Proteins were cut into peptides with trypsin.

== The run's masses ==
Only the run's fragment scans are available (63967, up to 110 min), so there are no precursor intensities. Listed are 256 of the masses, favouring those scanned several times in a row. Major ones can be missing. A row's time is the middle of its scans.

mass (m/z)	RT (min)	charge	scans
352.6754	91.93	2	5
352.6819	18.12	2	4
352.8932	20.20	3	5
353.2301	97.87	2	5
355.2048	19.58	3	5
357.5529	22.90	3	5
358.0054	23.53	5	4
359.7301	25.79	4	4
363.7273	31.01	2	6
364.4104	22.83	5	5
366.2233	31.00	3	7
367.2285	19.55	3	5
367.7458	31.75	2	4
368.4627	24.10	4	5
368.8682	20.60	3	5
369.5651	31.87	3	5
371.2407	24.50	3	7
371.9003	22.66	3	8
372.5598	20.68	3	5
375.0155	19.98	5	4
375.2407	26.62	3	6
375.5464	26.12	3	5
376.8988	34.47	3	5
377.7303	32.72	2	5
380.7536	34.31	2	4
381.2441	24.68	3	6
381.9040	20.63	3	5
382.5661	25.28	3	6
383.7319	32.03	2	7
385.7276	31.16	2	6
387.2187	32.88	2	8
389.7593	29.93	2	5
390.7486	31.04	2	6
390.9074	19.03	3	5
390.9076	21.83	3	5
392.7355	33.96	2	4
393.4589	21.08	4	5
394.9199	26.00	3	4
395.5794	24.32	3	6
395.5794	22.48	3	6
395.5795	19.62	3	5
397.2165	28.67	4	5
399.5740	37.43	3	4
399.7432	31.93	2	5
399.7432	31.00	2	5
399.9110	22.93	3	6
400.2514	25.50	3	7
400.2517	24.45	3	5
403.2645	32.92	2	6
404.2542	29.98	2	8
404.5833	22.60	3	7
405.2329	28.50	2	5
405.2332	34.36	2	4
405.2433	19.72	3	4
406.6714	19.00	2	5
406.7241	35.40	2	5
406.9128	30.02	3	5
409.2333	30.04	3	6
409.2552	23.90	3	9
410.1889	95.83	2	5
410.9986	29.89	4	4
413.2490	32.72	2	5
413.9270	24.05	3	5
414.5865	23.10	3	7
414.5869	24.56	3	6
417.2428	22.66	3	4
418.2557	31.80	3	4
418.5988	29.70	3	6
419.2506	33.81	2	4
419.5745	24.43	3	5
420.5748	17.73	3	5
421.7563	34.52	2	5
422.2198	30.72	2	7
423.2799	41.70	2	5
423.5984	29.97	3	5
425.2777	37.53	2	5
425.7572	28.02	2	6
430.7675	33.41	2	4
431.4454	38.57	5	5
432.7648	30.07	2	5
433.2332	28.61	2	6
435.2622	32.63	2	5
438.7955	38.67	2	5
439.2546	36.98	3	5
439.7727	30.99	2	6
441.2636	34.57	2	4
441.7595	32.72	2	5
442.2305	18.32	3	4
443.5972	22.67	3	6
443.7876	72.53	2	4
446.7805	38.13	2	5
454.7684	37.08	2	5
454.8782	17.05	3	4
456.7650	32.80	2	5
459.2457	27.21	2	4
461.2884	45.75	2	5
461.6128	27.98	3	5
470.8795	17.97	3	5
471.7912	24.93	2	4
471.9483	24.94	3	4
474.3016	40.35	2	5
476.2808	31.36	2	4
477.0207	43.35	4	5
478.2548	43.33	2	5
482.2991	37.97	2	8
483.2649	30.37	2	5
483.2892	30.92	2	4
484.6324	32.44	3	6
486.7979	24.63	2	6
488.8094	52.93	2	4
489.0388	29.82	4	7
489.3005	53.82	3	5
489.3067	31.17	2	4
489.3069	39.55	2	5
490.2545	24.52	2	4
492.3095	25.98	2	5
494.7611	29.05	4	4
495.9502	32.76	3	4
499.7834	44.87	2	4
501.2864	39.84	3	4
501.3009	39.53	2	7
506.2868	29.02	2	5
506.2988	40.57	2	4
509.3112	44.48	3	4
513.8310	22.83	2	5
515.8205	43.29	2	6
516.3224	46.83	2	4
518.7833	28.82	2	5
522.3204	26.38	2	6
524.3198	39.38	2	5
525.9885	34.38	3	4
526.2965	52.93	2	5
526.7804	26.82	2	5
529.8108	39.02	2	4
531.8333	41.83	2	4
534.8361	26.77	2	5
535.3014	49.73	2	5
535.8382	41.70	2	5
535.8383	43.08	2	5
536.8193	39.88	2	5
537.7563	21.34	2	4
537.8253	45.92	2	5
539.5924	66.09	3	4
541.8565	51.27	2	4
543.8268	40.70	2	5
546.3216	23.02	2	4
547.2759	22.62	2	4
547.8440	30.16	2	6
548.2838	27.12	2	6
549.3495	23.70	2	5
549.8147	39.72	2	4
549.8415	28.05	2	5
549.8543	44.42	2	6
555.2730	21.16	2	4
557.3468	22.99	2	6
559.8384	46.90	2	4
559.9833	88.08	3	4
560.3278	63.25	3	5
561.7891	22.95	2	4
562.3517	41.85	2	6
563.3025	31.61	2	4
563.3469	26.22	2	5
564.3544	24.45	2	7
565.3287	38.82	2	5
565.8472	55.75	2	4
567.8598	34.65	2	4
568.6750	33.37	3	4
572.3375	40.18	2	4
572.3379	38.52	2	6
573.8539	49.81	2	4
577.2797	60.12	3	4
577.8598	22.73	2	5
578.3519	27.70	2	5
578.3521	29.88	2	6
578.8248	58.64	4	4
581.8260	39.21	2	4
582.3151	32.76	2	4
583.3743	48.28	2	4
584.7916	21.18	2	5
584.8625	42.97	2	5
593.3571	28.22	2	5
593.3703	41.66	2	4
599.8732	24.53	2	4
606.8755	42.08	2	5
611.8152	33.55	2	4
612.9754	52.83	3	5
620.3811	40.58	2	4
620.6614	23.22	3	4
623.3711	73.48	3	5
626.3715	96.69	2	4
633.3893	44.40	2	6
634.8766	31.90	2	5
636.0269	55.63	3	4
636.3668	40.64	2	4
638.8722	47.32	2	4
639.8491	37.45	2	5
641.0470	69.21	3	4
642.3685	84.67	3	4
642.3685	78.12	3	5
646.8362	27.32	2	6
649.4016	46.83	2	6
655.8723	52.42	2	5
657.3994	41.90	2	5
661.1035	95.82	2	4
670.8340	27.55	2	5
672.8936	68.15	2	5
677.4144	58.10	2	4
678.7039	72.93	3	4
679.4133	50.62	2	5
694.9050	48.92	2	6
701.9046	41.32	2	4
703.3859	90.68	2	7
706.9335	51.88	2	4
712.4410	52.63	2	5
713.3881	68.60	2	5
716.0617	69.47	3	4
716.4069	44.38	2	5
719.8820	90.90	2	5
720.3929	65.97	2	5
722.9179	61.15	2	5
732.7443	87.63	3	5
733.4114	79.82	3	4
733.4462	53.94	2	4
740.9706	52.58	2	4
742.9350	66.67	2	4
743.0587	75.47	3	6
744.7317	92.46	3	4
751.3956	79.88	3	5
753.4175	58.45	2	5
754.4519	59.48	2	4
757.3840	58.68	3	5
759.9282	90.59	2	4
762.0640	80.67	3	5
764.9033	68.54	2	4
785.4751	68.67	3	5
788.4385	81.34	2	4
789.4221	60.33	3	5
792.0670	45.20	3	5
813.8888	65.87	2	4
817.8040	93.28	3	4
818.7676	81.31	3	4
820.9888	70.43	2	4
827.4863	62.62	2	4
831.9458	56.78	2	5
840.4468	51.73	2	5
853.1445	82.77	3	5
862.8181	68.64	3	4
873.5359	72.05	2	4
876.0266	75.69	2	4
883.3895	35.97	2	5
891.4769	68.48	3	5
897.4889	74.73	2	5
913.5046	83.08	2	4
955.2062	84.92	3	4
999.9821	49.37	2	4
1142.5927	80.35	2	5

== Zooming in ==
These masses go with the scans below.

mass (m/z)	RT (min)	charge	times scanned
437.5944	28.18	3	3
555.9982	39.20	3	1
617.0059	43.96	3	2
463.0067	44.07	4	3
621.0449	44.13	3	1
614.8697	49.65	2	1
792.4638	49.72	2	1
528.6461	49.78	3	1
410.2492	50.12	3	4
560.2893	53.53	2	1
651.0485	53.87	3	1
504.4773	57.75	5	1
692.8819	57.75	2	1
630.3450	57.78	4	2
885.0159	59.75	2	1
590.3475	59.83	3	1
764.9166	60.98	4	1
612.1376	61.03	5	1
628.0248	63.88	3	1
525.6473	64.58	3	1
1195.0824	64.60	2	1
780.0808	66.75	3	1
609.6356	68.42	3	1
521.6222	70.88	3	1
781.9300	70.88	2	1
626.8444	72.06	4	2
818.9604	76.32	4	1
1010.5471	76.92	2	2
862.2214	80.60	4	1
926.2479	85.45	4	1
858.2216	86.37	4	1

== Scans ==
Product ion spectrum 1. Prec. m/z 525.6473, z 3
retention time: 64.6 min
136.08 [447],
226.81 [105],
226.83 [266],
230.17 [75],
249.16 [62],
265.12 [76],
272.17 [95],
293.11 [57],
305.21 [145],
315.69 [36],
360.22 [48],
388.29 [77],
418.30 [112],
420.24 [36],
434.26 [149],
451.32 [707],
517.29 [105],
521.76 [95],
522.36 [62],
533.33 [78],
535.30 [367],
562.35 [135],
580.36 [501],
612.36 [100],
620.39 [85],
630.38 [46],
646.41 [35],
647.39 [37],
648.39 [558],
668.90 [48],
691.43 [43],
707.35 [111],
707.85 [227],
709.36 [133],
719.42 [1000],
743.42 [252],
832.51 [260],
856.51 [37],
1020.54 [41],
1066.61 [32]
Explained peaks:
| m/z | ion |
|---|---|
| 451.32 | y1 |
| 580.36 | y2 |
| 743.42 | y3 |
| 856.51 | y4 |
| 434.26 | b1 |
| 535.30 | b2 |
| 648.39 | b3 |
| 719.42 | b4 |
| 832.51 | b5 |
| 562.35 | y2-H2O |
| 420.24 | y4-NH3++ |
| 517.29 | b2-H2O |
| 630.38 | b3-H2O |
| 620.39 | a3 |
| 691.43 | a4 |
| 265.12 | int YE-CO |
| 293.11 | int YE |
| 136.08 | immonium Y |
| 305.21 | cleaved tag |
Best hit: [+304.2071]-ETIALYEK[+304.2071] (prob. 0.99)

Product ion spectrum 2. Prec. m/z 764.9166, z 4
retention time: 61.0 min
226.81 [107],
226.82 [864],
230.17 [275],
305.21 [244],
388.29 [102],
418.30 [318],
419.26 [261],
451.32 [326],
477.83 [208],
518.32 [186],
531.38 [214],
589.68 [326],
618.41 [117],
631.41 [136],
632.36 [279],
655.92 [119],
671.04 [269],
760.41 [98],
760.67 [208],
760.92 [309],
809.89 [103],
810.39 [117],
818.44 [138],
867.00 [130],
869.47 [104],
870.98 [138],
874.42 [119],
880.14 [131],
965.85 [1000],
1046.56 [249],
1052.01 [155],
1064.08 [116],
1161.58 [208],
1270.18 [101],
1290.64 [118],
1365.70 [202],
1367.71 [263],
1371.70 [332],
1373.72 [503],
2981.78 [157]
Explained peaks:
| m/z | ion |
|---|---|
| 451.32 | y1 |
| 477.83 | y3++ |
| 655.92 | y6++ |
| 589.68 | y10+++ |
| 671.04 | y12+++ |
| 1270.18 | y16++ |
| 880.14 | y17+++ |
| 419.26 | b1 |
| 518.32 | b2 |
| 632.36 | b3 |
| 818.44 | b4 |
| 1046.56 | b6 |
| 1161.58 | b7 |
| 1290.64 | b8 |
| 809.89 | b11++ |
| 1052.01 | b15++ |
| 869.47 | b17+++ |
| 760.41 | prec-H2O++++ |
| 760.67 | prec-NH3++++ |
| 305.21 | cleaved tag |
| 760.92 | prec-NH3++++ isotope |
| 810.39 | b11++ isotope |
Best hit: [+304.2071]-NVNWLDDEGRDQVQEAK[+304.2071]K[+304.2071] (prob. 0.99)

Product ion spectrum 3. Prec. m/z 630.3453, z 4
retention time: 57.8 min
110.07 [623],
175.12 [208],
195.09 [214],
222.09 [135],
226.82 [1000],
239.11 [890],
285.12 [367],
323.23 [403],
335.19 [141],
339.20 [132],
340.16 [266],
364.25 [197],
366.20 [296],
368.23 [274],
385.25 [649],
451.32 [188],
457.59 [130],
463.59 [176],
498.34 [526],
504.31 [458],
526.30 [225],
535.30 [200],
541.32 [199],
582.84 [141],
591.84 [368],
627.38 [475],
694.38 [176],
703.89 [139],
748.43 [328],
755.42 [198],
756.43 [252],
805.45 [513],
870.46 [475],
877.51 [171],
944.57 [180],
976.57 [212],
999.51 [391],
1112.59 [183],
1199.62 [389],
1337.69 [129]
Explained peaks:
| m/z | ion |
|---|---|
| 175.12 | y1 |
| 385.25 | y3 |
| 498.34 | y4 |
| 627.38 | y5 |
| 756.43 | y6 |
| 870.46 | y7 |
| 999.51 | y8 |
| 1112.59 | y9 |
| 1199.62 | y10 |
| 366.20 | b4++ |
| 535.30 | b7++ |
| 591.84 | b8++ |
| 703.89 | b10++ |
| 368.23 | y3-NH3 |
| 526.30 | b7-H2O++ |
| 582.84 | b8-H2O++ |
| 239.11 | int HT |
| 339.20 | int PIQ |
| 110.07 | immonium H |
Best hit: [+304.2071]-THTSPIQIHSLENEELPLR (prob. 0.99)

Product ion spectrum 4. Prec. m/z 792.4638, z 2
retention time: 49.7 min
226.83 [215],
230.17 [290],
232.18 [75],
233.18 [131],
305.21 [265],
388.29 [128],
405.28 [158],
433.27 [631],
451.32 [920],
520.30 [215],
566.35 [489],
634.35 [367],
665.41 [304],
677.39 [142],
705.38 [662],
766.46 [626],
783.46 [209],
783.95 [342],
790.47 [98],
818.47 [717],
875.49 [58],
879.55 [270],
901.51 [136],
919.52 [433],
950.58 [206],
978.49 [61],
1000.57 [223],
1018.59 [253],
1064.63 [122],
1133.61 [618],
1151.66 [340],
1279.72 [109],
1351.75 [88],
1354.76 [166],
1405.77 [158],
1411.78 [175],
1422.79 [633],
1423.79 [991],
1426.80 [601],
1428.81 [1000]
Explained peaks:
| m/z | ion |
|---|---|
| 451.32 | y1 |
| 566.35 | y2 |
| 665.41 | y3 |
| 766.46 | y4 |
| 879.55 | y5 |
| 950.58 | y6 |
| 1064.63 | y7 |
| 1151.66 | y8 |
| 433.27 | b1 |
| 520.30 | b2 |
| 634.35 | b3 |
| 705.38 | b4 |
| 818.47 | b5 |
| 919.52 | b6 |
| 1018.59 | b7 |
| 1133.61 | b8 |
| 901.51 | b6-H2O |
| 1000.57 | b7-H2O |
| 405.28 | a1 |
| 677.39 | a4 |
| 790.47 | a5 |
| 783.46 | prec-H2O++ |
| 783.95 | prec-NH3++ |
| 305.21 | cleaved tag |
Best hit: [+304.2071]-QSNALTVDK[+304.2071] (prob. 0.99)

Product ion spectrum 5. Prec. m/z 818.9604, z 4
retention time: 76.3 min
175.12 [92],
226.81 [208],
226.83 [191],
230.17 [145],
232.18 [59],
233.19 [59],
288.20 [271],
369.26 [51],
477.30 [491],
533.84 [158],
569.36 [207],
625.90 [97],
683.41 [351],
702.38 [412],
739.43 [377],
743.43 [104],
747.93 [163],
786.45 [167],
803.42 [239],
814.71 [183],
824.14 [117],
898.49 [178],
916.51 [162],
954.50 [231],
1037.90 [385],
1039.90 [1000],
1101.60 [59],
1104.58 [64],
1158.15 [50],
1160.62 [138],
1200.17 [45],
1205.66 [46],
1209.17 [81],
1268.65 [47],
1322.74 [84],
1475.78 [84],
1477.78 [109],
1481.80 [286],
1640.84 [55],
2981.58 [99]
Explained peaks:
| m/z | ion |
|---|---|
| 175.12 | y1 |
| 288.20 | y2 |
| 702.38 | y6 |
| 803.42 | y7 |
| 916.51 | y8 |
| 739.43 | y10++ |
| 954.50 | y13++ |
| 1160.62 | y17++ |
| 1268.65 | y19++ |
| 369.26 | b1++ |
| 477.30 | b3++ |
| 533.84 | b4++ |
| 569.36 | b5++ |
| 625.90 | b6++ |
| 683.41 | b7++ |
| 747.93 | b8++ |
| 898.49 | b10++ |
| 743.43 | b11+++ |
| 786.45 | b12+++ |
| 824.14 | b13+++ |
| 814.71 | prec-NH3++++ |
Best hit: [+304.2071]-K[+304.2071]TDLALDEWDK[+304.2071]EITPSTELR (prob. 0.99)

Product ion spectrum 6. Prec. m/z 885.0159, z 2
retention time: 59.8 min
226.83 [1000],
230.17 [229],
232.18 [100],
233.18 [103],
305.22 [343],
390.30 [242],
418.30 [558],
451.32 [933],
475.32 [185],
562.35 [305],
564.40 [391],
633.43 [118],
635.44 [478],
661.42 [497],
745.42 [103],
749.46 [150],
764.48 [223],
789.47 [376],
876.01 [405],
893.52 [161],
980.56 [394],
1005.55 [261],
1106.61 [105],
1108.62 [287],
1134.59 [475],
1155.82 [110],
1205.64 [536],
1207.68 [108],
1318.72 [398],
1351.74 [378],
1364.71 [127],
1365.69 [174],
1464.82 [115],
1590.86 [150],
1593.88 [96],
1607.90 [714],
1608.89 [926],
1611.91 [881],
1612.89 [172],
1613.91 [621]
Explained peaks:
| m/z | ion |
|---|---|
| 451.32 | y1 |
| 564.40 | y2 |
| 635.44 | y3 |
| 764.48 | y4 |
| 893.52 | y5 |
| 980.56 | y6 |
| 1108.62 | y7 |
| 1207.68 | y8 |
| 1351.74 | y10 |
| 418.30 | b1 |
| 475.32 | b2 |
| 562.35 | b3 |
| 661.42 | b4 |
| 789.47 | b5 |
| 1005.55 | b7 |
| 1134.59 | b8 |
| 1205.64 | b9 |
| 1318.72 | b10 |
| 390.30 | a1 |
| 633.43 | a4 |
| 1106.61 | a8 |
| 876.01 | prec-H2O++ |
| 305.22 | cleaved tag |
Best hit: [+304.2071]-LGSVQSEEAIK[+304.2071] (prob. 0.99)

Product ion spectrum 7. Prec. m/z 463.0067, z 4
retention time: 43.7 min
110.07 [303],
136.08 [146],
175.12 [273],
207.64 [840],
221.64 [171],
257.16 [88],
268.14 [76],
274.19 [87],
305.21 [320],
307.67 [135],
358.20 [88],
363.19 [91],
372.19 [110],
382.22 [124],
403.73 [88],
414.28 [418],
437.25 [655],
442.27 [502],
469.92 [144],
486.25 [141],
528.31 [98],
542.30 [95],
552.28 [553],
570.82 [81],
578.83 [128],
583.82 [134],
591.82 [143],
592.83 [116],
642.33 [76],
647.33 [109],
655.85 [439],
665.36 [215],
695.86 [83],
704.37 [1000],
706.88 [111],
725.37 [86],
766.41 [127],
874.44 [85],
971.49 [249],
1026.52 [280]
Explained peaks:
| m/z | ion |
|---|---|
| 175.12 | y1 |
| 274.19 | y2 |
| 437.25 | y3 |
| 552.28 | y4 |
| 665.36 | y5 |
| 766.41 | y6 |
| 1026.52 | y8 |
| 591.82 | y9++ |
| 655.85 | y10++ |
| 704.37 | y11++ |
| 469.92 | y11+++ |
| 442.27 | b1 |
| 221.64 | b1++ |
| 542.30 | b6++ |
| 592.83 | b7++ |
| 706.88 | b9++ |
| 257.16 | y2-NH3 |
| 647.33 | y10-NH3++ |
| 695.86 | y11-NH3++ |
| 403.73 | b4-NH3++ |
| 583.82 | b7-H2O++ |
| 414.28 | a1 |
| 382.22 | int PQR |
| 642.33 | int PQRPY |
| 110.07 | immonium H |
| 136.08 | immonium Y |
| 305.21 | cleaved tag |
Best hit: [+304.2071]-HPQRPYTLDYVR (prob. 0.99)

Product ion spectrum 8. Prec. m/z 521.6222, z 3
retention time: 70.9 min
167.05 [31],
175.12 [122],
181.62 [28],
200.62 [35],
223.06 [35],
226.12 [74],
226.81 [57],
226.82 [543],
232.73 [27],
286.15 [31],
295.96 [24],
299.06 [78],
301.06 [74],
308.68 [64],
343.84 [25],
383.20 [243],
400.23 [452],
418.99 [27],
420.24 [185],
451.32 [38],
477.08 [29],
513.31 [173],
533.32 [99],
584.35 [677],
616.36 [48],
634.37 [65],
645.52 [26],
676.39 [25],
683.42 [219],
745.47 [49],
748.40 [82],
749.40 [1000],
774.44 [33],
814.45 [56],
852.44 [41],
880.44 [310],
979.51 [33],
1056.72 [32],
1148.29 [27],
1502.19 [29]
Explained peaks:
| m/z | ion |
|---|---|
| 175.12 | y1 |
| 400.23 | y3 |
| 200.62 | y3++ |
| 513.31 | y4 |
| 584.35 | y5 |
| 683.42 | y6 |
| 814.45 | y7 |
| 420.24 | b1 |
| 533.32 | b2 |
| 634.37 | b3 |
| 749.40 | b4 |
| 880.44 | b5 |
| 979.51 | b6 |
| 286.15 | y2-NH3 |
| 383.20 | y3-NH3 |
| 616.36 | b3-H2O |
| 852.44 | a5 |
| 226.12 | int PQ |
Best hit: [+304.2071]-DLTDMVAIPQR (prob. 0.99)

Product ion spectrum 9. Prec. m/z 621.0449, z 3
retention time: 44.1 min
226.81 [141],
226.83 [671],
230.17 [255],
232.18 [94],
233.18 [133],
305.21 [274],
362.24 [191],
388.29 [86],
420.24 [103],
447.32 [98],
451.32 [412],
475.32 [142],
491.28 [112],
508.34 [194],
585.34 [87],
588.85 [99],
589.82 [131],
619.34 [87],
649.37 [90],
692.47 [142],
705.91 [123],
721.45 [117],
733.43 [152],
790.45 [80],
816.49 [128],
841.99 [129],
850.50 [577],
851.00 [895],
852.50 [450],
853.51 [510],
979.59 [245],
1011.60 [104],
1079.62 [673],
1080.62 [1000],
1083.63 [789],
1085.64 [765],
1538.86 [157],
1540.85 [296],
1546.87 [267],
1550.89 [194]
Explained peaks:
| m/z | ion |
|---|---|
| 451.32 | y1 |
| 692.47 | y4 |
| 721.45 | y8++ |
| 420.24 | b1 |
| 585.34 | b5++ |
| 649.37 | b7++ |
| 705.91 | b8++ |
| 305.21 | cleaved tag |
Best hit: [+304.2071]-DTK[+304.2071]SEAGIK[+304.2071] (prob. 0.60); else other (prob. 0.40)

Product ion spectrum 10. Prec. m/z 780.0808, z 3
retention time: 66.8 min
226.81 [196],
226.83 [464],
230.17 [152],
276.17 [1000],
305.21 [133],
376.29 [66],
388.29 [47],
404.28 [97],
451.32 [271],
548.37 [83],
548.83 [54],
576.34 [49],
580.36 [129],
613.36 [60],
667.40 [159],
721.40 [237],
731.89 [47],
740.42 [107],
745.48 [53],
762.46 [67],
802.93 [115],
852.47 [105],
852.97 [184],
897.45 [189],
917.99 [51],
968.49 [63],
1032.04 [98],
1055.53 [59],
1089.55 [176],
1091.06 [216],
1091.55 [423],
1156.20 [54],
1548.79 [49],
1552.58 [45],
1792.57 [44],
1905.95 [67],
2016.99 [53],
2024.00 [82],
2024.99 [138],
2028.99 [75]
Explained peaks:
| m/z | ion |
|---|---|
| 276.17 | y2 |
| 897.45 | y7 |
| 404.28 | b1 |
| 548.83 | b4++ |
| 613.36 | b5++ |
| 721.40 | b7++ |
| 802.93 | b8++ |
| 852.47 | b9++ |
| 917.99 | b10++ |
| 1032.04 | b12++ |
| 376.29 | a1 |
| 305.21 | cleaved tag |
| 852.97 | b9++ isotope |
Best hit: [+304.2071]-VMK[+304.2071]EETDYVMIDTR (prob. 0.99)

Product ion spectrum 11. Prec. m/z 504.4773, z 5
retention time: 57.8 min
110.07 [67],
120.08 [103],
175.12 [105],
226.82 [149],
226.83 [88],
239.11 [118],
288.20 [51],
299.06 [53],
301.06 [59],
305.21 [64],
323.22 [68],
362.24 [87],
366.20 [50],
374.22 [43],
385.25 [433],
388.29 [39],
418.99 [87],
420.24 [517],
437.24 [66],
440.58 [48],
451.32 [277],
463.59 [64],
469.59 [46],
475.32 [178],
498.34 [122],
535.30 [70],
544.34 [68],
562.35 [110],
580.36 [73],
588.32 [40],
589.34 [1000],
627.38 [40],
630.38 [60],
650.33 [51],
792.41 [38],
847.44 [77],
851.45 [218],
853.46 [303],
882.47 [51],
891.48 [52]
Same neutral mass as scan 3, at another charge and at about the same time. Shared peaks include that scan's b4++, b7++, y1, y3, y4 and y5.
Explained peaks:
| m/z | ion |
|---|---|
| 175.12 | y1 |
| 288.20 | y2 |
| 385.25 | y3 |
| 498.34 | y4 |
| 627.38 | y5 |
| 366.20 | b4++ |
| 535.30 | b7++ |
| 440.58 | b9+++ |
| 469.59 | b10+++ |
| 588.32 | b13+++ |
| 589.34 | int PIQIH |
| 110.07 | immonium H |
| 305.21 | cleaved tag |
Best hit: [+304.2071]-THTSPIQIHSLENEELPLR (prob. 0.99)

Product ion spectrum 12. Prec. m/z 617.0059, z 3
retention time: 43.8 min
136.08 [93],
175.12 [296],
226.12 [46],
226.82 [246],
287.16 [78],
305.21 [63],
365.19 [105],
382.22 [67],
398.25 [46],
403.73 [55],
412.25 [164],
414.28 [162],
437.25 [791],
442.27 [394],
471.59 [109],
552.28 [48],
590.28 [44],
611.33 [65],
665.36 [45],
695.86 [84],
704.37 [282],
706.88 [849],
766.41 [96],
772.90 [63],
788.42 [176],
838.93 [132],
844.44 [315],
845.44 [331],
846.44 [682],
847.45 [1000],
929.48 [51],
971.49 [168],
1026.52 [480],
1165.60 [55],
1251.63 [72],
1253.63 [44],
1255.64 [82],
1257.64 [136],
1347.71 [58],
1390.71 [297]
Same neutral mass as scan 7, at another charge and at about the same time. Recurring here: scan 7's b9++, y1, y3, y4, y5, y6, y8 and y11++.
Explained peaks:
| m/z | ion |
|---|---|
| 175.12 | y1 |
| 437.25 | y3 |
| 552.28 | y4 |
| 665.36 | y5 |
| 766.41 | y6 |
| 929.48 | y7 |
| 1026.52 | y8 |
| 704.37 | y11++ |
| 442.27 | b1 |
| 412.25 | b4++ |
| 706.88 | b9++ |
| 788.42 | b10++ |
| 1165.60 | y9-NH3 |
| 1390.71 | y11-NH3 |
| 695.86 | y11-NH3++ |
| 403.73 | b4-NH3++ |
| 414.28 | a1 |
| 611.33 | prec-NH3+++ |
| 226.12 | int PQ |
| 382.22 | int PQR |
| 590.28 | int PYTLD |
| 136.08 | immonium Y |
| 305.21 | cleaved tag |
Best hit: [+304.2071]-HPQRPYTLDYVR (prob. 0.99)

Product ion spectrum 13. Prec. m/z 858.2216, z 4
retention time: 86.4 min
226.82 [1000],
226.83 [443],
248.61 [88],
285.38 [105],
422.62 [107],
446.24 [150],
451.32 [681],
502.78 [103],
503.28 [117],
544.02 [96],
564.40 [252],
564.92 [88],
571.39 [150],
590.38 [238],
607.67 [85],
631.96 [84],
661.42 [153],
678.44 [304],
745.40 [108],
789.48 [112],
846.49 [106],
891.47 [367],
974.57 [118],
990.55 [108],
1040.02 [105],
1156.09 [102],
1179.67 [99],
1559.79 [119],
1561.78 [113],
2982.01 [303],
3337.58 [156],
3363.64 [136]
Explained peaks:
| m/z | ion |
|---|---|
| 451.32 | y1 |
| 564.40 | y2 |
| 678.44 | y3 |
| 590.38 | b3 |
| 661.42 | b4 |
| 891.47 | b6 |
| 990.55 | b14++ |
| 789.48 | y4-NH3 |
Best hit: [+304.2071]-ATLADDIDSLGGNK[+304.2071]ELAEMAQNIK[+304.2071] (prob. 0.90)

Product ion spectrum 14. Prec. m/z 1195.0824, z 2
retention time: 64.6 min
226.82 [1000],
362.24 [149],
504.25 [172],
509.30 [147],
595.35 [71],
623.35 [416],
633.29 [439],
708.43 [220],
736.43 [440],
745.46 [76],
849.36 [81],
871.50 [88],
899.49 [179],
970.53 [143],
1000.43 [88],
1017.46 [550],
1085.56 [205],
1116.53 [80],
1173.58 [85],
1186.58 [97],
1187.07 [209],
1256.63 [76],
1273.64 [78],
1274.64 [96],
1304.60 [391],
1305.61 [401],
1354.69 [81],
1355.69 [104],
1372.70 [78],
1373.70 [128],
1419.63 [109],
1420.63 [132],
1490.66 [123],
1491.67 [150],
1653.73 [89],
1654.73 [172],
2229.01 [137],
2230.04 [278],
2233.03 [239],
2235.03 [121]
Explained peaks:
| m/z | ion |
|---|---|
| 504.25 | y4 |
| 633.29 | y5 |
| 849.36 | y7 |
| 1017.46 | y9 |
| 1116.53 | y10 |
| 1304.60 | y12 |
| 1419.63 | y13 |
| 1490.66 | y14 |
| 1653.73 | y15 |
| 362.24 | b1 |
| 509.30 | b2 |
| 623.35 | b3 |
| 736.43 | b4 |
| 899.49 | b5 |
| 970.53 | b6 |
| 1085.56 | b7 |
| 1273.64 | b9 |
| 1372.70 | b10 |
| 1000.43 | y9-NH3 |
| 1354.69 | b10-H2O |
| 1355.69 | b10-NH3 |
| 595.35 | a3 |
| 708.43 | a4 |
| 871.50 | a5 |
| 1186.58 | prec-NH3++ |
| 1187.07 | prec-NH3++ isotope |
| 1274.64 | b9 isotope |
| 1305.61 | y12 isotope |
| 1373.70 | b10 isotope |
| 1420.63 | y13 isotope |
| 1491.67 | y14 isotope |
| 1654.73 | y15 isotope |
Best hit: [+304.2071]-GFNIYADSTVPATDESQNR (prob. 0.99)

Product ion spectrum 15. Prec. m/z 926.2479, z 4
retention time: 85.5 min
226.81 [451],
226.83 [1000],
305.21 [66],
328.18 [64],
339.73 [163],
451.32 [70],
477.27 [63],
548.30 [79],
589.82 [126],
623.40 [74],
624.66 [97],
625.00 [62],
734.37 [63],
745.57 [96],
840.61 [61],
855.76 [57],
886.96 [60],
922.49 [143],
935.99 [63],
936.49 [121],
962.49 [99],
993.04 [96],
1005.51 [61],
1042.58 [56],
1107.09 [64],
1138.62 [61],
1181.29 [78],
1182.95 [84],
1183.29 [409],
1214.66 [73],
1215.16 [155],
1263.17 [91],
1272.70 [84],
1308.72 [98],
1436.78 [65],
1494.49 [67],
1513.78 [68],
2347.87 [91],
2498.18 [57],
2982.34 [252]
Explained peaks:
| m/z | ion |
|---|---|
| 451.32 | y1 |
| 339.73 | y3++ |
| 226.83 | y3+++ |
| 589.82 | y8++ |
| 1214.66 | y20++ |
| 477.27 | b2 |
| 548.30 | b3 |
| 734.37 | b4 |
| 962.49 | b6 |
| 1263.17 | y21-NH3++ |
| 305.21 | cleaved tag |
| 1215.16 | y20++ isotope |
Best hit: [+304.2071]-GDAWIDVVNPATEAVISRIPDGQAEDARK[+304.2071] (prob. 0.90)

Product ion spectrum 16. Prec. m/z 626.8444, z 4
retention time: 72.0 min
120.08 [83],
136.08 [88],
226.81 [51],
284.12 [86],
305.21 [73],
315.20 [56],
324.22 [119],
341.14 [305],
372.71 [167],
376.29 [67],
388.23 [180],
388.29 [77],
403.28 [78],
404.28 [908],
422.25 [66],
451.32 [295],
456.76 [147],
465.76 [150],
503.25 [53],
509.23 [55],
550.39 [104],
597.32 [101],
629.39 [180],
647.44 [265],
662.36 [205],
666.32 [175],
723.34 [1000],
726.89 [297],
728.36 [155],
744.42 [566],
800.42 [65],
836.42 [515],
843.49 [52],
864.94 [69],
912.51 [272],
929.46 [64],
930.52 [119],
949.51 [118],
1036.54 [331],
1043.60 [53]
Explained peaks:
| m/z | ion |
|---|---|
| 451.32 | y1 |
| 550.39 | y2 |
| 647.44 | y3 |
| 324.22 | y3++ |
| 597.32 | b2 |
| 728.36 | b3 |
| 662.36 | b5++ |
| 726.89 | b6++ |
| 800.42 | b7++ |
| 864.94 | b8++ |
| 929.46 | b9++ |
| 120.08 | immonium F |
| 136.08 | immonium Y |
| 305.21 | cleaved tag |
Best hit: [+304.2071]-YEMYK[+304.2071]EFEEPVK[+304.2071] (prob. 0.99)
Further peaks fit a co-eluting peptide: [+304.2071]-VPQDVSLIGYDNVR [z=3] - y3 388.23, y4 503.25, b3 629.39, y5 666.32, y6 723.34, b4 744.42, y7 836.42, b5 843.49, b6 930.52, y8 949.51, y9 1036.54, b7 1043.60

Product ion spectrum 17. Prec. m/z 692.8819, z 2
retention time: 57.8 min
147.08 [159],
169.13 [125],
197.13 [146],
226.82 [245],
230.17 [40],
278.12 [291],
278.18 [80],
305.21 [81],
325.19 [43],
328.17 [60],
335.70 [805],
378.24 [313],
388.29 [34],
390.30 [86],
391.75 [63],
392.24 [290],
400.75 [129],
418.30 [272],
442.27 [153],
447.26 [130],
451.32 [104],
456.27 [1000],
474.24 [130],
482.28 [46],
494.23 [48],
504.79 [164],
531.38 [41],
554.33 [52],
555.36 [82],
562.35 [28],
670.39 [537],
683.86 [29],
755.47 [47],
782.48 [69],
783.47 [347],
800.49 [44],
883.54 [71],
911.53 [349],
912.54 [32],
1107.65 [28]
Explained peaks:
| m/z | ion |
|---|---|
| 147.08 | y1 |
| 278.12 | y2 |
| 474.24 | y4 |
| 418.30 | b1 |
| 555.36 | b2 |
| 670.39 | b3 |
| 783.47 | b4 |
| 392.24 | b4++ |
| 911.53 | b5 |
| 456.27 | b5++ |
| 504.79 | b6++ |
| 1107.65 | b7 |
| 554.33 | b7++ |
| 447.26 | b5-H2O++ |
| 390.30 | a1 |
| 755.47 | a4 |
| 883.54 | a5 |
| 169.13 | int PV-CO |
| 197.13 | int PV |
| 325.19 | int QPV |
| 328.17 | int PVM |
| 494.23 | int HDIQ |
| 305.21 | cleaved tag |
Best hit: [+304.2071]-IHDIQPVMQ (prob. 0.99)

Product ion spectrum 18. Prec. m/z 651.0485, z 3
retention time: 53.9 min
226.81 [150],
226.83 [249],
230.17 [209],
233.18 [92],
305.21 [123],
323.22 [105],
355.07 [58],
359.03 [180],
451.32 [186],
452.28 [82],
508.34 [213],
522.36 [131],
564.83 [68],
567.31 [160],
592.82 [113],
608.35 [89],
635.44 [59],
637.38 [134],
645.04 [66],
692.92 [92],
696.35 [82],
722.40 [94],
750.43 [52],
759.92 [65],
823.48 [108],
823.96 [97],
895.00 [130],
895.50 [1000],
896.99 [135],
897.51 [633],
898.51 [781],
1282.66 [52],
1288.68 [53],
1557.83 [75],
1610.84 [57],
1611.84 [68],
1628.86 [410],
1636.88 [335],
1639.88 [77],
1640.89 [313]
Explained peaks:
| m/z | ion |
|---|---|
| 451.32 | y1 |
| 508.34 | y2 |
| 637.38 | y3 |
| 823.48 | y5 |
| 692.92 | y7++ |
| 750.43 | y8++ |
| 452.28 | b1 |
| 567.31 | b2 |
| 696.35 | b3 |
| 564.83 | b4++ |
| 608.35 | b5++ |
| 722.40 | b7++ |
| 645.04 | prec-H2O+++ |
| 305.21 | cleaved tag |
Best hit: [+304.2071]-FDEK[+304.2071]SVEGK[+304.2071] (prob. 0.99)

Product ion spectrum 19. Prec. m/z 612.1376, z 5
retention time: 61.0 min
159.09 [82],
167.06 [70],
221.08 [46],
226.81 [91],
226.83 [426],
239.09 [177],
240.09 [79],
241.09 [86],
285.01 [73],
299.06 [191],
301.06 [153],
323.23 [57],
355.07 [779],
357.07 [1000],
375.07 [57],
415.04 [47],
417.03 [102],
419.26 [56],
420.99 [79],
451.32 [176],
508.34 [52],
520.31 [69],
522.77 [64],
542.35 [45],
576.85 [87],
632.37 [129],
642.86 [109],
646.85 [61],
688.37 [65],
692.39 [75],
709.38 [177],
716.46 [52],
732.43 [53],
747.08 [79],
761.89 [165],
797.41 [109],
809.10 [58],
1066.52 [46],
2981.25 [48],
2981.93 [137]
The same neutral mass as scan 2, in a different charge state and at about the same time. Shared peaks include that scan's b1, b3 and y1.
Explained peaks:
| m/z | ion |
|---|---|
| 451.32 | y1 |
| 542.35 | y4++ |
| 709.38 | y13+++ |
| 747.08 | y14+++ |
| 809.10 | y15+++ |
| 419.26 | b1 |
| 632.37 | b3 |
| 159.09 | immonium W |
Best hit: [+304.2071]-NVNWLDDEGRDQVQEAK[+304.2071]K[+304.2071] (prob. 0.90)

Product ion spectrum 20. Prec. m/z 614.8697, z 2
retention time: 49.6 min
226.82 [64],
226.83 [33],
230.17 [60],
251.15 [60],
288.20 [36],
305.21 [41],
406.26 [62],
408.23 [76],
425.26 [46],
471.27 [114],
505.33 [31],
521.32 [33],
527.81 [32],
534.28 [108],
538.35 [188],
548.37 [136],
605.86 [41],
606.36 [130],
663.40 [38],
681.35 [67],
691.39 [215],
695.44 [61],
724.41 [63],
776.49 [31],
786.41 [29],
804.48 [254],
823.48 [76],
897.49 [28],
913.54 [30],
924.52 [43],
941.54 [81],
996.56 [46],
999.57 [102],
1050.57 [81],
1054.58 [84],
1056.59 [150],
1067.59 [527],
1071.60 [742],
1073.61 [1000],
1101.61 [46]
Explained peaks:
| m/z | ion |
|---|---|
| 288.20 | y2 |
| 425.26 | y3 |
| 538.35 | y4 |
| 724.41 | y6 |
| 823.48 | y7 |
| 406.26 | b1 |
| 505.33 | b2 |
| 691.39 | b4 |
| 804.48 | b5 |
| 941.54 | b6 |
| 471.27 | b6++ |
| 527.81 | b7++ |
| 408.23 | y3-NH3 |
| 521.32 | y4-NH3 |
| 663.40 | a4 |
| 776.49 | a5 |
| 913.54 | a6 |
| 605.86 | prec-H2O++ |
| 606.36 | prec-NH3++ |
| 305.21 | cleaved tag |
Best hit: [+304.2071]-TVGELHLR (prob. 0.99)

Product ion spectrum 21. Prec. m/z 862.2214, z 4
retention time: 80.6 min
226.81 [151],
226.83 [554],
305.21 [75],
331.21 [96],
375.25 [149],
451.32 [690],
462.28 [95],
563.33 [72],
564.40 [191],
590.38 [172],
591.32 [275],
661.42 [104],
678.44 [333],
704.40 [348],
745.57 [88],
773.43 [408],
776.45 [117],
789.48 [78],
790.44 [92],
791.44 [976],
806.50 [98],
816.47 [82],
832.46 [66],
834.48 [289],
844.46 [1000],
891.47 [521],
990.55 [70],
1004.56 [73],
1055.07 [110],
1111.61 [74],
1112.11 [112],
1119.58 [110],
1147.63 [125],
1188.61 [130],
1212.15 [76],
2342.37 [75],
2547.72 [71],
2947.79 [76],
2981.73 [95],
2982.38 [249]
Compared with scan 13, the neutral mass is about 16.00 Da heavier. The peaks in common include scan 13's b3, b4, b6, b14++, y1, y2 and y3.
Explained peaks:
| m/z | ion |
|---|---|
| 451.32 | y1 |
| 564.40 | y2 |
| 678.44 | y3 |
| 806.50 | y4 |
| 590.38 | b3 |
| 661.42 | b4 |
| 776.45 | b5 |
| 891.47 | b6 |
| 1004.56 | b7 |
| 1119.58 | b8 |
| 990.55 | b14++ |
| 1055.07 | b15++ |
| 1111.61 | b16++ |
| 331.21 | y3-NH3++ |
| 789.48 | y4-NH3 |
| 1112.11 | y15-NH3++ |
| 1188.61 | b9-H2O |
| 305.21 | cleaved tag |
Best hit: [+304.2071]-ATLADDIDSLGGNK[+304.2071]ELAEM[+15.9949]AQNIK[+304.2071] (prob. 0.99)

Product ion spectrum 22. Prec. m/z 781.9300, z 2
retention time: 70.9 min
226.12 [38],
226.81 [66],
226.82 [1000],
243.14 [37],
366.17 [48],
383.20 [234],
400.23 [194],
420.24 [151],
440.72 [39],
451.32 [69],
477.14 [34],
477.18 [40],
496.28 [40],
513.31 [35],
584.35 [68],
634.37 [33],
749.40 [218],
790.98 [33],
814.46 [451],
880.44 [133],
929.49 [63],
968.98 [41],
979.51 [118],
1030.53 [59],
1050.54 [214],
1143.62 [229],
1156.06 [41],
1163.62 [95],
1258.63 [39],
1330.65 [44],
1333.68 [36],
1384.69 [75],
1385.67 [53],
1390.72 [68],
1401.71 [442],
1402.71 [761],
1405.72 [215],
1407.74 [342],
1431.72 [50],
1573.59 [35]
The same neutral mass as scan 8, at another charge and at about the same time. Shared peaks include scan 8's b3, b4, b5, b6, y3, y4, y5 and y7.
Explained peaks:
| m/z | ion |
|---|---|
| 400.23 | y3 |
| 513.31 | y4 |
| 584.35 | y5 |
| 814.46 | y7 |
| 929.49 | y8 |
| 1030.53 | y9 |
| 1143.62 | y10 |
| 420.24 | b1 |
| 634.37 | b3 |
| 749.40 | b4 |
| 880.44 | b5 |
| 979.51 | b6 |
| 1050.54 | b7 |
| 1163.62 | b8 |
| 383.20 | y3-NH3 |
| 496.28 | y4-NH3 |
Best hit: [+304.2071]-DLTDMVAIPQR (prob. 0.99)

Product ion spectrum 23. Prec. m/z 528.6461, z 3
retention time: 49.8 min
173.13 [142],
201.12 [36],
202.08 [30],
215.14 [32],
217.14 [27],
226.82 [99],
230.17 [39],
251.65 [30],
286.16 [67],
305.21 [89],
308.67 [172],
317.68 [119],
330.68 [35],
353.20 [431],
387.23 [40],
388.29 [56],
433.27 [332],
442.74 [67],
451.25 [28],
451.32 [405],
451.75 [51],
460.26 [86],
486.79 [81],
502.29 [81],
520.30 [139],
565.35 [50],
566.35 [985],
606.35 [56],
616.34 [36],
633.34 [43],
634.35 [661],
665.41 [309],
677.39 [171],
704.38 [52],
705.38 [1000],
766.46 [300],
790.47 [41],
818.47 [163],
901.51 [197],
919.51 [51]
The same neutral mass as scan 4, in a different charge state and at about the same time. Recurring here: scan 4's b3, b4, b5, b6, y1, y2, y3 and y4.
Explained peaks:
| m/z | ion |
|---|---|
| 451.32 | y1 |
| 566.35 | y2 |
| 665.41 | y3 |
| 766.46 | y4 |
| 433.27 | b1 |
| 520.30 | b2 |
| 634.35 | b3 |
| 705.38 | b4 |
| 818.47 | b5 |
| 919.51 | b6 |
| 502.29 | b2-H2O |
| 616.34 | b3-H2O |
| 901.51 | b6-H2O |
| 606.35 | a3 |
| 677.39 | a4 |
| 790.47 | a5 |
| 173.13 | int TV-CO |
| 201.12 | int TV |
| 202.08 | int SN |
| 215.14 | int LT |
| 305.21 | cleaved tag |
Best hit: [+304.2071]-QSNALTVDK[+304.2071] (prob. 0.99)

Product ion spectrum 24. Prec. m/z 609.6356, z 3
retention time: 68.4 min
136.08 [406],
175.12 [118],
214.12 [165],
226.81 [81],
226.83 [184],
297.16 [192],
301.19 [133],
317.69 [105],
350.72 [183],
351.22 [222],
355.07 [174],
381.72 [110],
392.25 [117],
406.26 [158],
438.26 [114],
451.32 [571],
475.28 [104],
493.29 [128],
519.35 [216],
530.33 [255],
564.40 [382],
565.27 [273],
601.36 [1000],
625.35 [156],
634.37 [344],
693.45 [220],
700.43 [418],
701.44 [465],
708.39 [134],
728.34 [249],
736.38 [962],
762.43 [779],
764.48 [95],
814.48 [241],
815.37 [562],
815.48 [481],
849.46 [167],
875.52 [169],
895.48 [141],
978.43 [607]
Explained peaks:
| m/z | ion |
|---|---|
| 175.12 | y1 |
| 565.27 | y4 |
| 728.34 | y5 |
| 815.37 | y6 |
| 978.43 | y7 |
| 392.25 | b1 |
| 493.29 | b2 |
| 736.38 | b4 |
| 849.46 | b5 |
| 475.28 | b2-H2O |
| 708.39 | a4 |
| 136.08 | immonium Y |
Best hit: [+304.2071]-STDQIYSYFNER (prob. 0.99)
Further peaks fit a co-eluting peptide: [+304.2071]-TIDQLSTAELK[+304.2071] [z=3] - y1 451.32, b2 519.35, y2 564.40, b3 634.37, y3 693.45, b4 762.43, y4 764.48, b5 875.52

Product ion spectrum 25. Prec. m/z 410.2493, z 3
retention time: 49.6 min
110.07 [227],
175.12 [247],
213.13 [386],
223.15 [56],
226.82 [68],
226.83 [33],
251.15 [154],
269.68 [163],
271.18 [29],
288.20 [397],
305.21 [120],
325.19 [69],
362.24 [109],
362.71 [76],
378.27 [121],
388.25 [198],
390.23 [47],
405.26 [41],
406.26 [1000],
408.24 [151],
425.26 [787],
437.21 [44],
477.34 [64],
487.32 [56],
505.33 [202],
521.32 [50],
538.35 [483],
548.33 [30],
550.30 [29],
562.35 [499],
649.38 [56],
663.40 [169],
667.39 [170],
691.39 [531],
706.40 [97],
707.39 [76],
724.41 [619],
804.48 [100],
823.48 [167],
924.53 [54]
Same neutral mass as scan 20, in a different charge state and at about the same time. Recurring here: that scan's b2, b4, b5, y2, y3, y4, y6 and y7.
Explained peaks:
| m/z | ion |
|---|---|
| 175.12 | y1 |
| 288.20 | y2 |
| 425.26 | y3 |
| 213.13 | y3++ |
| 538.35 | y4 |
| 269.68 | y4++ |
| 667.39 | y5 |
| 724.41 | y6 |
| 362.71 | y6++ |
| 823.48 | y7 |
| 406.26 | b1 |
| 505.33 | b2 |
| 562.35 | b3 |
| 691.39 | b4 |
| 804.48 | b5 |
| 271.18 | y2-NH3 |
| 408.24 | y3-NH3 |
| 521.32 | y4-NH3 |
| 649.38 | y5-H2O |
| 325.19 | y5-H2O++ |
| 706.40 | y6-H2O |
| 707.39 | y6-NH3 |
| 487.32 | b2-H2O |
| 378.27 | a1 |
| 477.34 | a2 |
| 663.40 | a4 |
| 223.15 | int LH-CO |
| 251.15 | int LH |
| 437.21 | int GELH |
| 110.07 | immonium H |
| 305.21 | cleaved tag |
Best hit: [+304.2071]-TVGELHLR (prob. 0.99)

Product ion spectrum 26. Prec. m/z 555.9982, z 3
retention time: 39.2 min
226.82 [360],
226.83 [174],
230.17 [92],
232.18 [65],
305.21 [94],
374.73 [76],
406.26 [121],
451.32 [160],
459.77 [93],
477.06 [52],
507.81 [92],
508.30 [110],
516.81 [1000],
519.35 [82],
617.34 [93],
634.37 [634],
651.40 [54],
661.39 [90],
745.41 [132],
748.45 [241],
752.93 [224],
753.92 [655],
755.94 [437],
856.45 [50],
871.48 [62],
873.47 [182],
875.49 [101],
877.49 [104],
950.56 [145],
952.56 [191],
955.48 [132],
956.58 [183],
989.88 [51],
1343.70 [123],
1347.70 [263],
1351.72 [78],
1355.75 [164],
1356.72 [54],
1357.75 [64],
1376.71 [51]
Explained peaks:
| m/z | ion |
|---|---|
| 451.32 | y1 |
| 651.40 | y3 |
| 748.45 | y4 |
| 374.73 | y4++ |
| 516.81 | y6++ |
| 406.26 | b1 |
| 519.35 | b2 |
| 634.37 | b3 |
| 459.77 | b5++ |
| 508.30 | b6++ |
| 507.81 | y6-H2O++ |
| 745.41 | b4-NH3 |
| 305.21 | cleaved tag |
Best hit: [+304.2071]-TLDQRPAEK[+304.2071] (prob. 0.99)

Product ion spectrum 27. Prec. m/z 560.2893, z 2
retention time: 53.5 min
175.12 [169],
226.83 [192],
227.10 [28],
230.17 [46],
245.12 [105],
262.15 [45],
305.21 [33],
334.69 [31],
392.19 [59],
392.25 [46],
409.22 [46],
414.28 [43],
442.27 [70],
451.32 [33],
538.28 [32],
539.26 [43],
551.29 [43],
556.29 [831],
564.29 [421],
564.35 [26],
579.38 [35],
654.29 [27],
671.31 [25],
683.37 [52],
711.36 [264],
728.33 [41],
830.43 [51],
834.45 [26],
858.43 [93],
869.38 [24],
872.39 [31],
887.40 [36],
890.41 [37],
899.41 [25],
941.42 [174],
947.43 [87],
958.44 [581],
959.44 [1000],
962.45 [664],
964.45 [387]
Explained peaks:
| m/z | ion |
|---|---|
| 175.12 | y1 |
| 262.15 | y2 |
| 409.22 | y3 |
| 556.29 | y4 |
| 671.31 | y5 |
| 728.33 | y6 |
| 392.25 | b1 |
| 564.29 | b3 |
| 711.36 | b4 |
| 858.43 | b5 |
| 245.12 | y2-NH3 |
| 392.19 | y3-NH3 |
| 538.28 | y4-H2O |
| 539.26 | y4-NH3 |
| 654.29 | y5-NH3 |
| 683.37 | a4 |
| 830.43 | a5 |
| 551.29 | prec-H2O++ |
| 305.21 | cleaved tag |
Best hit: [+304.2071]-SGDFFSR (prob. 0.99)

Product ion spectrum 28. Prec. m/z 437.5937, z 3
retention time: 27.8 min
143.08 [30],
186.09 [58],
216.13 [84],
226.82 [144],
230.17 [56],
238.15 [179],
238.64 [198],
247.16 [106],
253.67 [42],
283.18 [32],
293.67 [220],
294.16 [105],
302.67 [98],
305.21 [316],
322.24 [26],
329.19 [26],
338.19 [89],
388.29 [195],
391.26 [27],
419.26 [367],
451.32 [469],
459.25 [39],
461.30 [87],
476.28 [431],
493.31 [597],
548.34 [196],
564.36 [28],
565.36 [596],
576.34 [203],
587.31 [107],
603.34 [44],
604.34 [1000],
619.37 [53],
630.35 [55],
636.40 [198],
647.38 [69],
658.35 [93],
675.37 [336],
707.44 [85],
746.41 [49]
Explained peaks:
| m/z | ion |
|---|---|
| 451.32 | y1 |
| 565.36 | y2 |
| 283.18 | y2++ |
| 636.40 | y3 |
| 707.44 | y4 |
| 419.26 | b1 |
| 476.28 | b2 |
| 604.34 | b3 |
| 675.37 | b4 |
| 746.41 | b5 |
| 548.34 | y2-NH3 |
| 619.37 | y3-NH3 |
| 459.25 | b2-NH3 |
| 587.31 | b3-NH3 |
| 658.35 | b4-NH3 |
| 391.26 | a1 |
| 576.34 | a3 |
| 647.38 | a4 |
| 143.08 | int AA |
| 186.09 | int GQ |
| 305.21 | cleaved tag |
Best hit: [+304.2071]-NGQAANK[+304.2071] (prob. 0.99)

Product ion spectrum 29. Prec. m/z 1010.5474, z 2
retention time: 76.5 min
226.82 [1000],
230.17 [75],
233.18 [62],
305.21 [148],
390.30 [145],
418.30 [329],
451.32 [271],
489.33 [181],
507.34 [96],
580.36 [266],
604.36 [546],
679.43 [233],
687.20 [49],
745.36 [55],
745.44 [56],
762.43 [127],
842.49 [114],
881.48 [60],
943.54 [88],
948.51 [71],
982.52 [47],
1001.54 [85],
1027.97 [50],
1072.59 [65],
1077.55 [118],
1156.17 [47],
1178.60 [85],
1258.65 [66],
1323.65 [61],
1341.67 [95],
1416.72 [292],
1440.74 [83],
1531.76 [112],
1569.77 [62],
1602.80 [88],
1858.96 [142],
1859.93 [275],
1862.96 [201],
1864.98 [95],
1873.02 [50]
Explained peaks:
| m/z | ion |
|---|---|
| 451.32 | y1 |
| 580.36 | y2 |
| 679.43 | y3 |
| 842.49 | y4 |
| 943.54 | y5 |
| 1072.59 | y6 |
| 1258.65 | y7 |
| 1416.72 | y9 |
| 1531.76 | y10 |
| 1602.80 | y11 |
| 418.30 | b1 |
| 489.33 | b2 |
| 604.36 | b3 |
| 762.43 | b5 |
| 948.51 | b6 |
| 1077.55 | b7 |
| 1178.60 | b8 |
| 1341.67 | b9 |
| 1440.74 | b10 |
| 1569.77 | b11 |
| 1323.65 | b9-H2O |
| 390.30 | a1 |
| 1001.54 | prec-H2O++ |
| 305.21 | cleaved tag |
Best hit: [+304.2071]-LAN[+0.9840]GTWETYVEK[+304.2071] (prob. 0.99)

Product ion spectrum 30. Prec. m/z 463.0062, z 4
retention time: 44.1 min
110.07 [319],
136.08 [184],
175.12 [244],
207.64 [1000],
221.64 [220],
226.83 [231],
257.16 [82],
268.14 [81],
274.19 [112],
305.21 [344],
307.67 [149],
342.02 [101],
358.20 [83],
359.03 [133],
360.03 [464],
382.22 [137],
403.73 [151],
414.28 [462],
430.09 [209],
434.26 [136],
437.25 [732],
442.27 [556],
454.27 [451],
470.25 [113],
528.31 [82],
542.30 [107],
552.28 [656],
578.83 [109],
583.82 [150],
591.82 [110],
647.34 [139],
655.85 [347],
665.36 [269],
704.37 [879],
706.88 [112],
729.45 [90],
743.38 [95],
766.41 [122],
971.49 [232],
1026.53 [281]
Same neutral mass as scan 12, at another charge and at about the same time. The peaks in common include that scan's b9++, y1, y3, y4, y5, y6, y8 and y11++.
Explained peaks:
| m/z | ion |
|---|---|
| 175.12 | y1 |
| 274.19 | y2 |
| 437.25 | y3 |
| 552.28 | y4 |
| 665.36 | y5 |
| 766.41 | y6 |
| 1026.53 | y8 |
| 591.82 | y9++ |
| 655.85 | y10++ |
| 704.37 | y11++ |
| 442.27 | b1 |
| 221.64 | b1++ |
| 542.30 | b6++ |
| 706.88 | b9++ |
| 257.16 | y2-NH3 |
| 647.34 | y10-NH3++ |
| 403.73 | b4-NH3++ |
| 583.82 | b7-H2O++ |
| 414.28 | a1 |
| 382.22 | int PQR |
| 743.38 | int PQRPYT |
| 110.07 | immonium H |
| 136.08 | immonium Y |
| 305.21 | cleaved tag |
Best hit: [+304.2071]-HPQRPYTLDYVR (prob. 0.99)

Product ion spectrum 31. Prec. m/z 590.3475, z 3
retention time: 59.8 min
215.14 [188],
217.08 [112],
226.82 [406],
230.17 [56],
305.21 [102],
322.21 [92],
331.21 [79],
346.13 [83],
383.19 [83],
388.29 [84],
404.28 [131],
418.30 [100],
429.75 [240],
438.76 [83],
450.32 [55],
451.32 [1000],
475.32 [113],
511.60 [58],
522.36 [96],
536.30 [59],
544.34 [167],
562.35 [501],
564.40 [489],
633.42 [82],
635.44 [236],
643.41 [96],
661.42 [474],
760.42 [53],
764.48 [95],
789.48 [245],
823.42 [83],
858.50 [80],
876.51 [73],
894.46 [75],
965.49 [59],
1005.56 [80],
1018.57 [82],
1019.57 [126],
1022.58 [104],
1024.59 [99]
The same neutral mass as scan 6, at another charge and at about the same time. Recurring here: that scan's b3, b4, b5, b7, y1, y2, y3 and y4.
Explained peaks:
| m/z | ion |
|---|---|
| 451.32 | y1 |
| 564.40 | y2 |
| 635.44 | y3 |
| 764.48 | y4 |
| 418.30 | b1 |
| 475.32 | b2 |
| 562.35 | b3 |
| 661.42 | b4 |
| 789.48 | b5 |
| 876.51 | b6 |
| 1005.56 | b7 |
| 544.34 | b3-H2O |
| 643.41 | b4-H2O |
| 858.50 | b6-H2O |
| 633.42 | a4 |
| 217.08 | int SE |
| 346.13 | int SEE |
| 305.21 | cleaved tag |
Best hit: [+304.2071]-LGSVQSEEAIK[+304.2071] (prob. 0.99)

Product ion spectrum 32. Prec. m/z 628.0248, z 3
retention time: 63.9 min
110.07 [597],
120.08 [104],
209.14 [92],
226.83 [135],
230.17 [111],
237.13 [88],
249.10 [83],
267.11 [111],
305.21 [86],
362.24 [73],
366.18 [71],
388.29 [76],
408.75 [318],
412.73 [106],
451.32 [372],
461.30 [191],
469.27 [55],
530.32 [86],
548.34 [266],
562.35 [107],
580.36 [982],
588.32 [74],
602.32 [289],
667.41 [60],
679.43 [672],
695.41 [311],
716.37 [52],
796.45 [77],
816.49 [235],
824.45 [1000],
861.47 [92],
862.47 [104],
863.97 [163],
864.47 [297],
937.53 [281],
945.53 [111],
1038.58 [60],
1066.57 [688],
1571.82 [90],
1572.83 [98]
Explained peaks:
| m/z | ion |
|---|---|
| 451.32 | y1 |
| 580.36 | y2 |
| 679.43 | y3 |
| 816.49 | y4 |
| 408.75 | y4++ |
| 945.53 | y5 |
| 362.24 | b1 |
| 461.30 | b2 |
| 548.34 | b3 |
| 695.41 | b4 |
| 824.45 | b5 |
| 937.53 | b6 |
| 1066.57 | b7 |
| 602.32 | b8++ |
| 716.37 | b10++ |
| 562.35 | y2-H2O |
| 530.32 | b3-H2O |
| 667.41 | a4 |
| 796.45 | a5 |
| 1038.58 | a7 |
| 209.14 | int HV-CO |
| 237.13 | int HV |
| 249.10 | int EH-H2O |
| 267.11 | int EH |
| 366.18 | int EHV |
| 110.07 | immonium H |
| 120.08 | immonium F |
| 305.21 | cleaved tag |
Best hit: [+304.2071]-GVSFEIEHVEK[+304.2071] (prob. 0.99)

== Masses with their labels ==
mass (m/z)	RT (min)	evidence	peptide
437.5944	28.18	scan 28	[+304.2071]-NGQAANK[+304.2071]
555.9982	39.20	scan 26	[+304.2071]-TLDQRPAEK[+304.2071]
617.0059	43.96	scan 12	[+304.2071]-HPQRPYTLDYVR
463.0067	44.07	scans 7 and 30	[+304.2071]-HPQRPYTLDYVR
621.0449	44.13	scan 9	[+304.2071]-DTK[+304.2071]SEAGIK[+304.2071] (uncertain)
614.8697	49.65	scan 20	[+304.2071]-TVGELHLR
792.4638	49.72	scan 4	[+304.2071]-QSNALTVDK[+304.2071]
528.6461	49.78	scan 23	[+304.2071]-QSNALTVDK[+304.2071]
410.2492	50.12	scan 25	[+304.2071]-TVGELHLR
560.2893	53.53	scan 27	[+304.2071]-SGDFFSR
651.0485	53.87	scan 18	[+304.2071]-FDEK[+304.2071]SVEGK[+304.2071]
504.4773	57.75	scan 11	[+304.2071]-THTSPIQIHSLENEELPLR
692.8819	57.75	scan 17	[+304.2071]-IHDIQPVMQ
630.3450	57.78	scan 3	[+304.2071]-THTSPIQIHSLENEELPLR
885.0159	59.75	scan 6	[+304.2071]-LGSVQSEEAIK[+304.2071]
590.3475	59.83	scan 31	[+304.2071]-LGSVQSEEAIK[+304.2071]
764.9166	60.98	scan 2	[+304.2071]-NVNWLDDEGRDQVQEAK[+304.2071]K[+304.2071]
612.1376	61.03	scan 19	[+304.2071]-NVNWLDDEGRDQVQEAK[+304.2071]K[+304.2071]
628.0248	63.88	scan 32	[+304.2071]-GVSFEIEHVEK[+304.2071]
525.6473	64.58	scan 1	[+304.2071]-ETIALYEK[+304.2071]
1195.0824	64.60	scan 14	[+304.2071]-GFNIYADSTVPATDESQNR
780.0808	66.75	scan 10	[+304.2071]-VMK[+304.2071]EETDYVMIDTR
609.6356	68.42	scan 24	[+304.2071]-STDQIYSYFNER
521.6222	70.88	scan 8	[+304.2071]-DLTDMVAIPQR
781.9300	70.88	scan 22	[+304.2071]-DLTDMVAIPQR
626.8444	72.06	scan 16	[+304.2071]-YEMYK[+304.2071]EFEEPVK[+304.2071]
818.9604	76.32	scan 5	[+304.2071]-K[+304.2071]TDLALDEWDK[+304.2071]EITPSTELR
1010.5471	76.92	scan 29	[+304.2071]-LAN[+0.9840]GTWETYVEK[+304.2071]
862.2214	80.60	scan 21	[+304.2071]-ATLADDIDSLGGNK[+304.2071]ELAEM[+15.9949]AQNIK[+304.2071]
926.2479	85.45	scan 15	[+304.2071]-GDAWIDVVNPATEAVISRIPDGQAEDARK[+304.2071]
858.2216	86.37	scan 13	[+304.2071]-ATLADDIDSLGGNK[+304.2071]ELAEMAQNIK[+304.2071]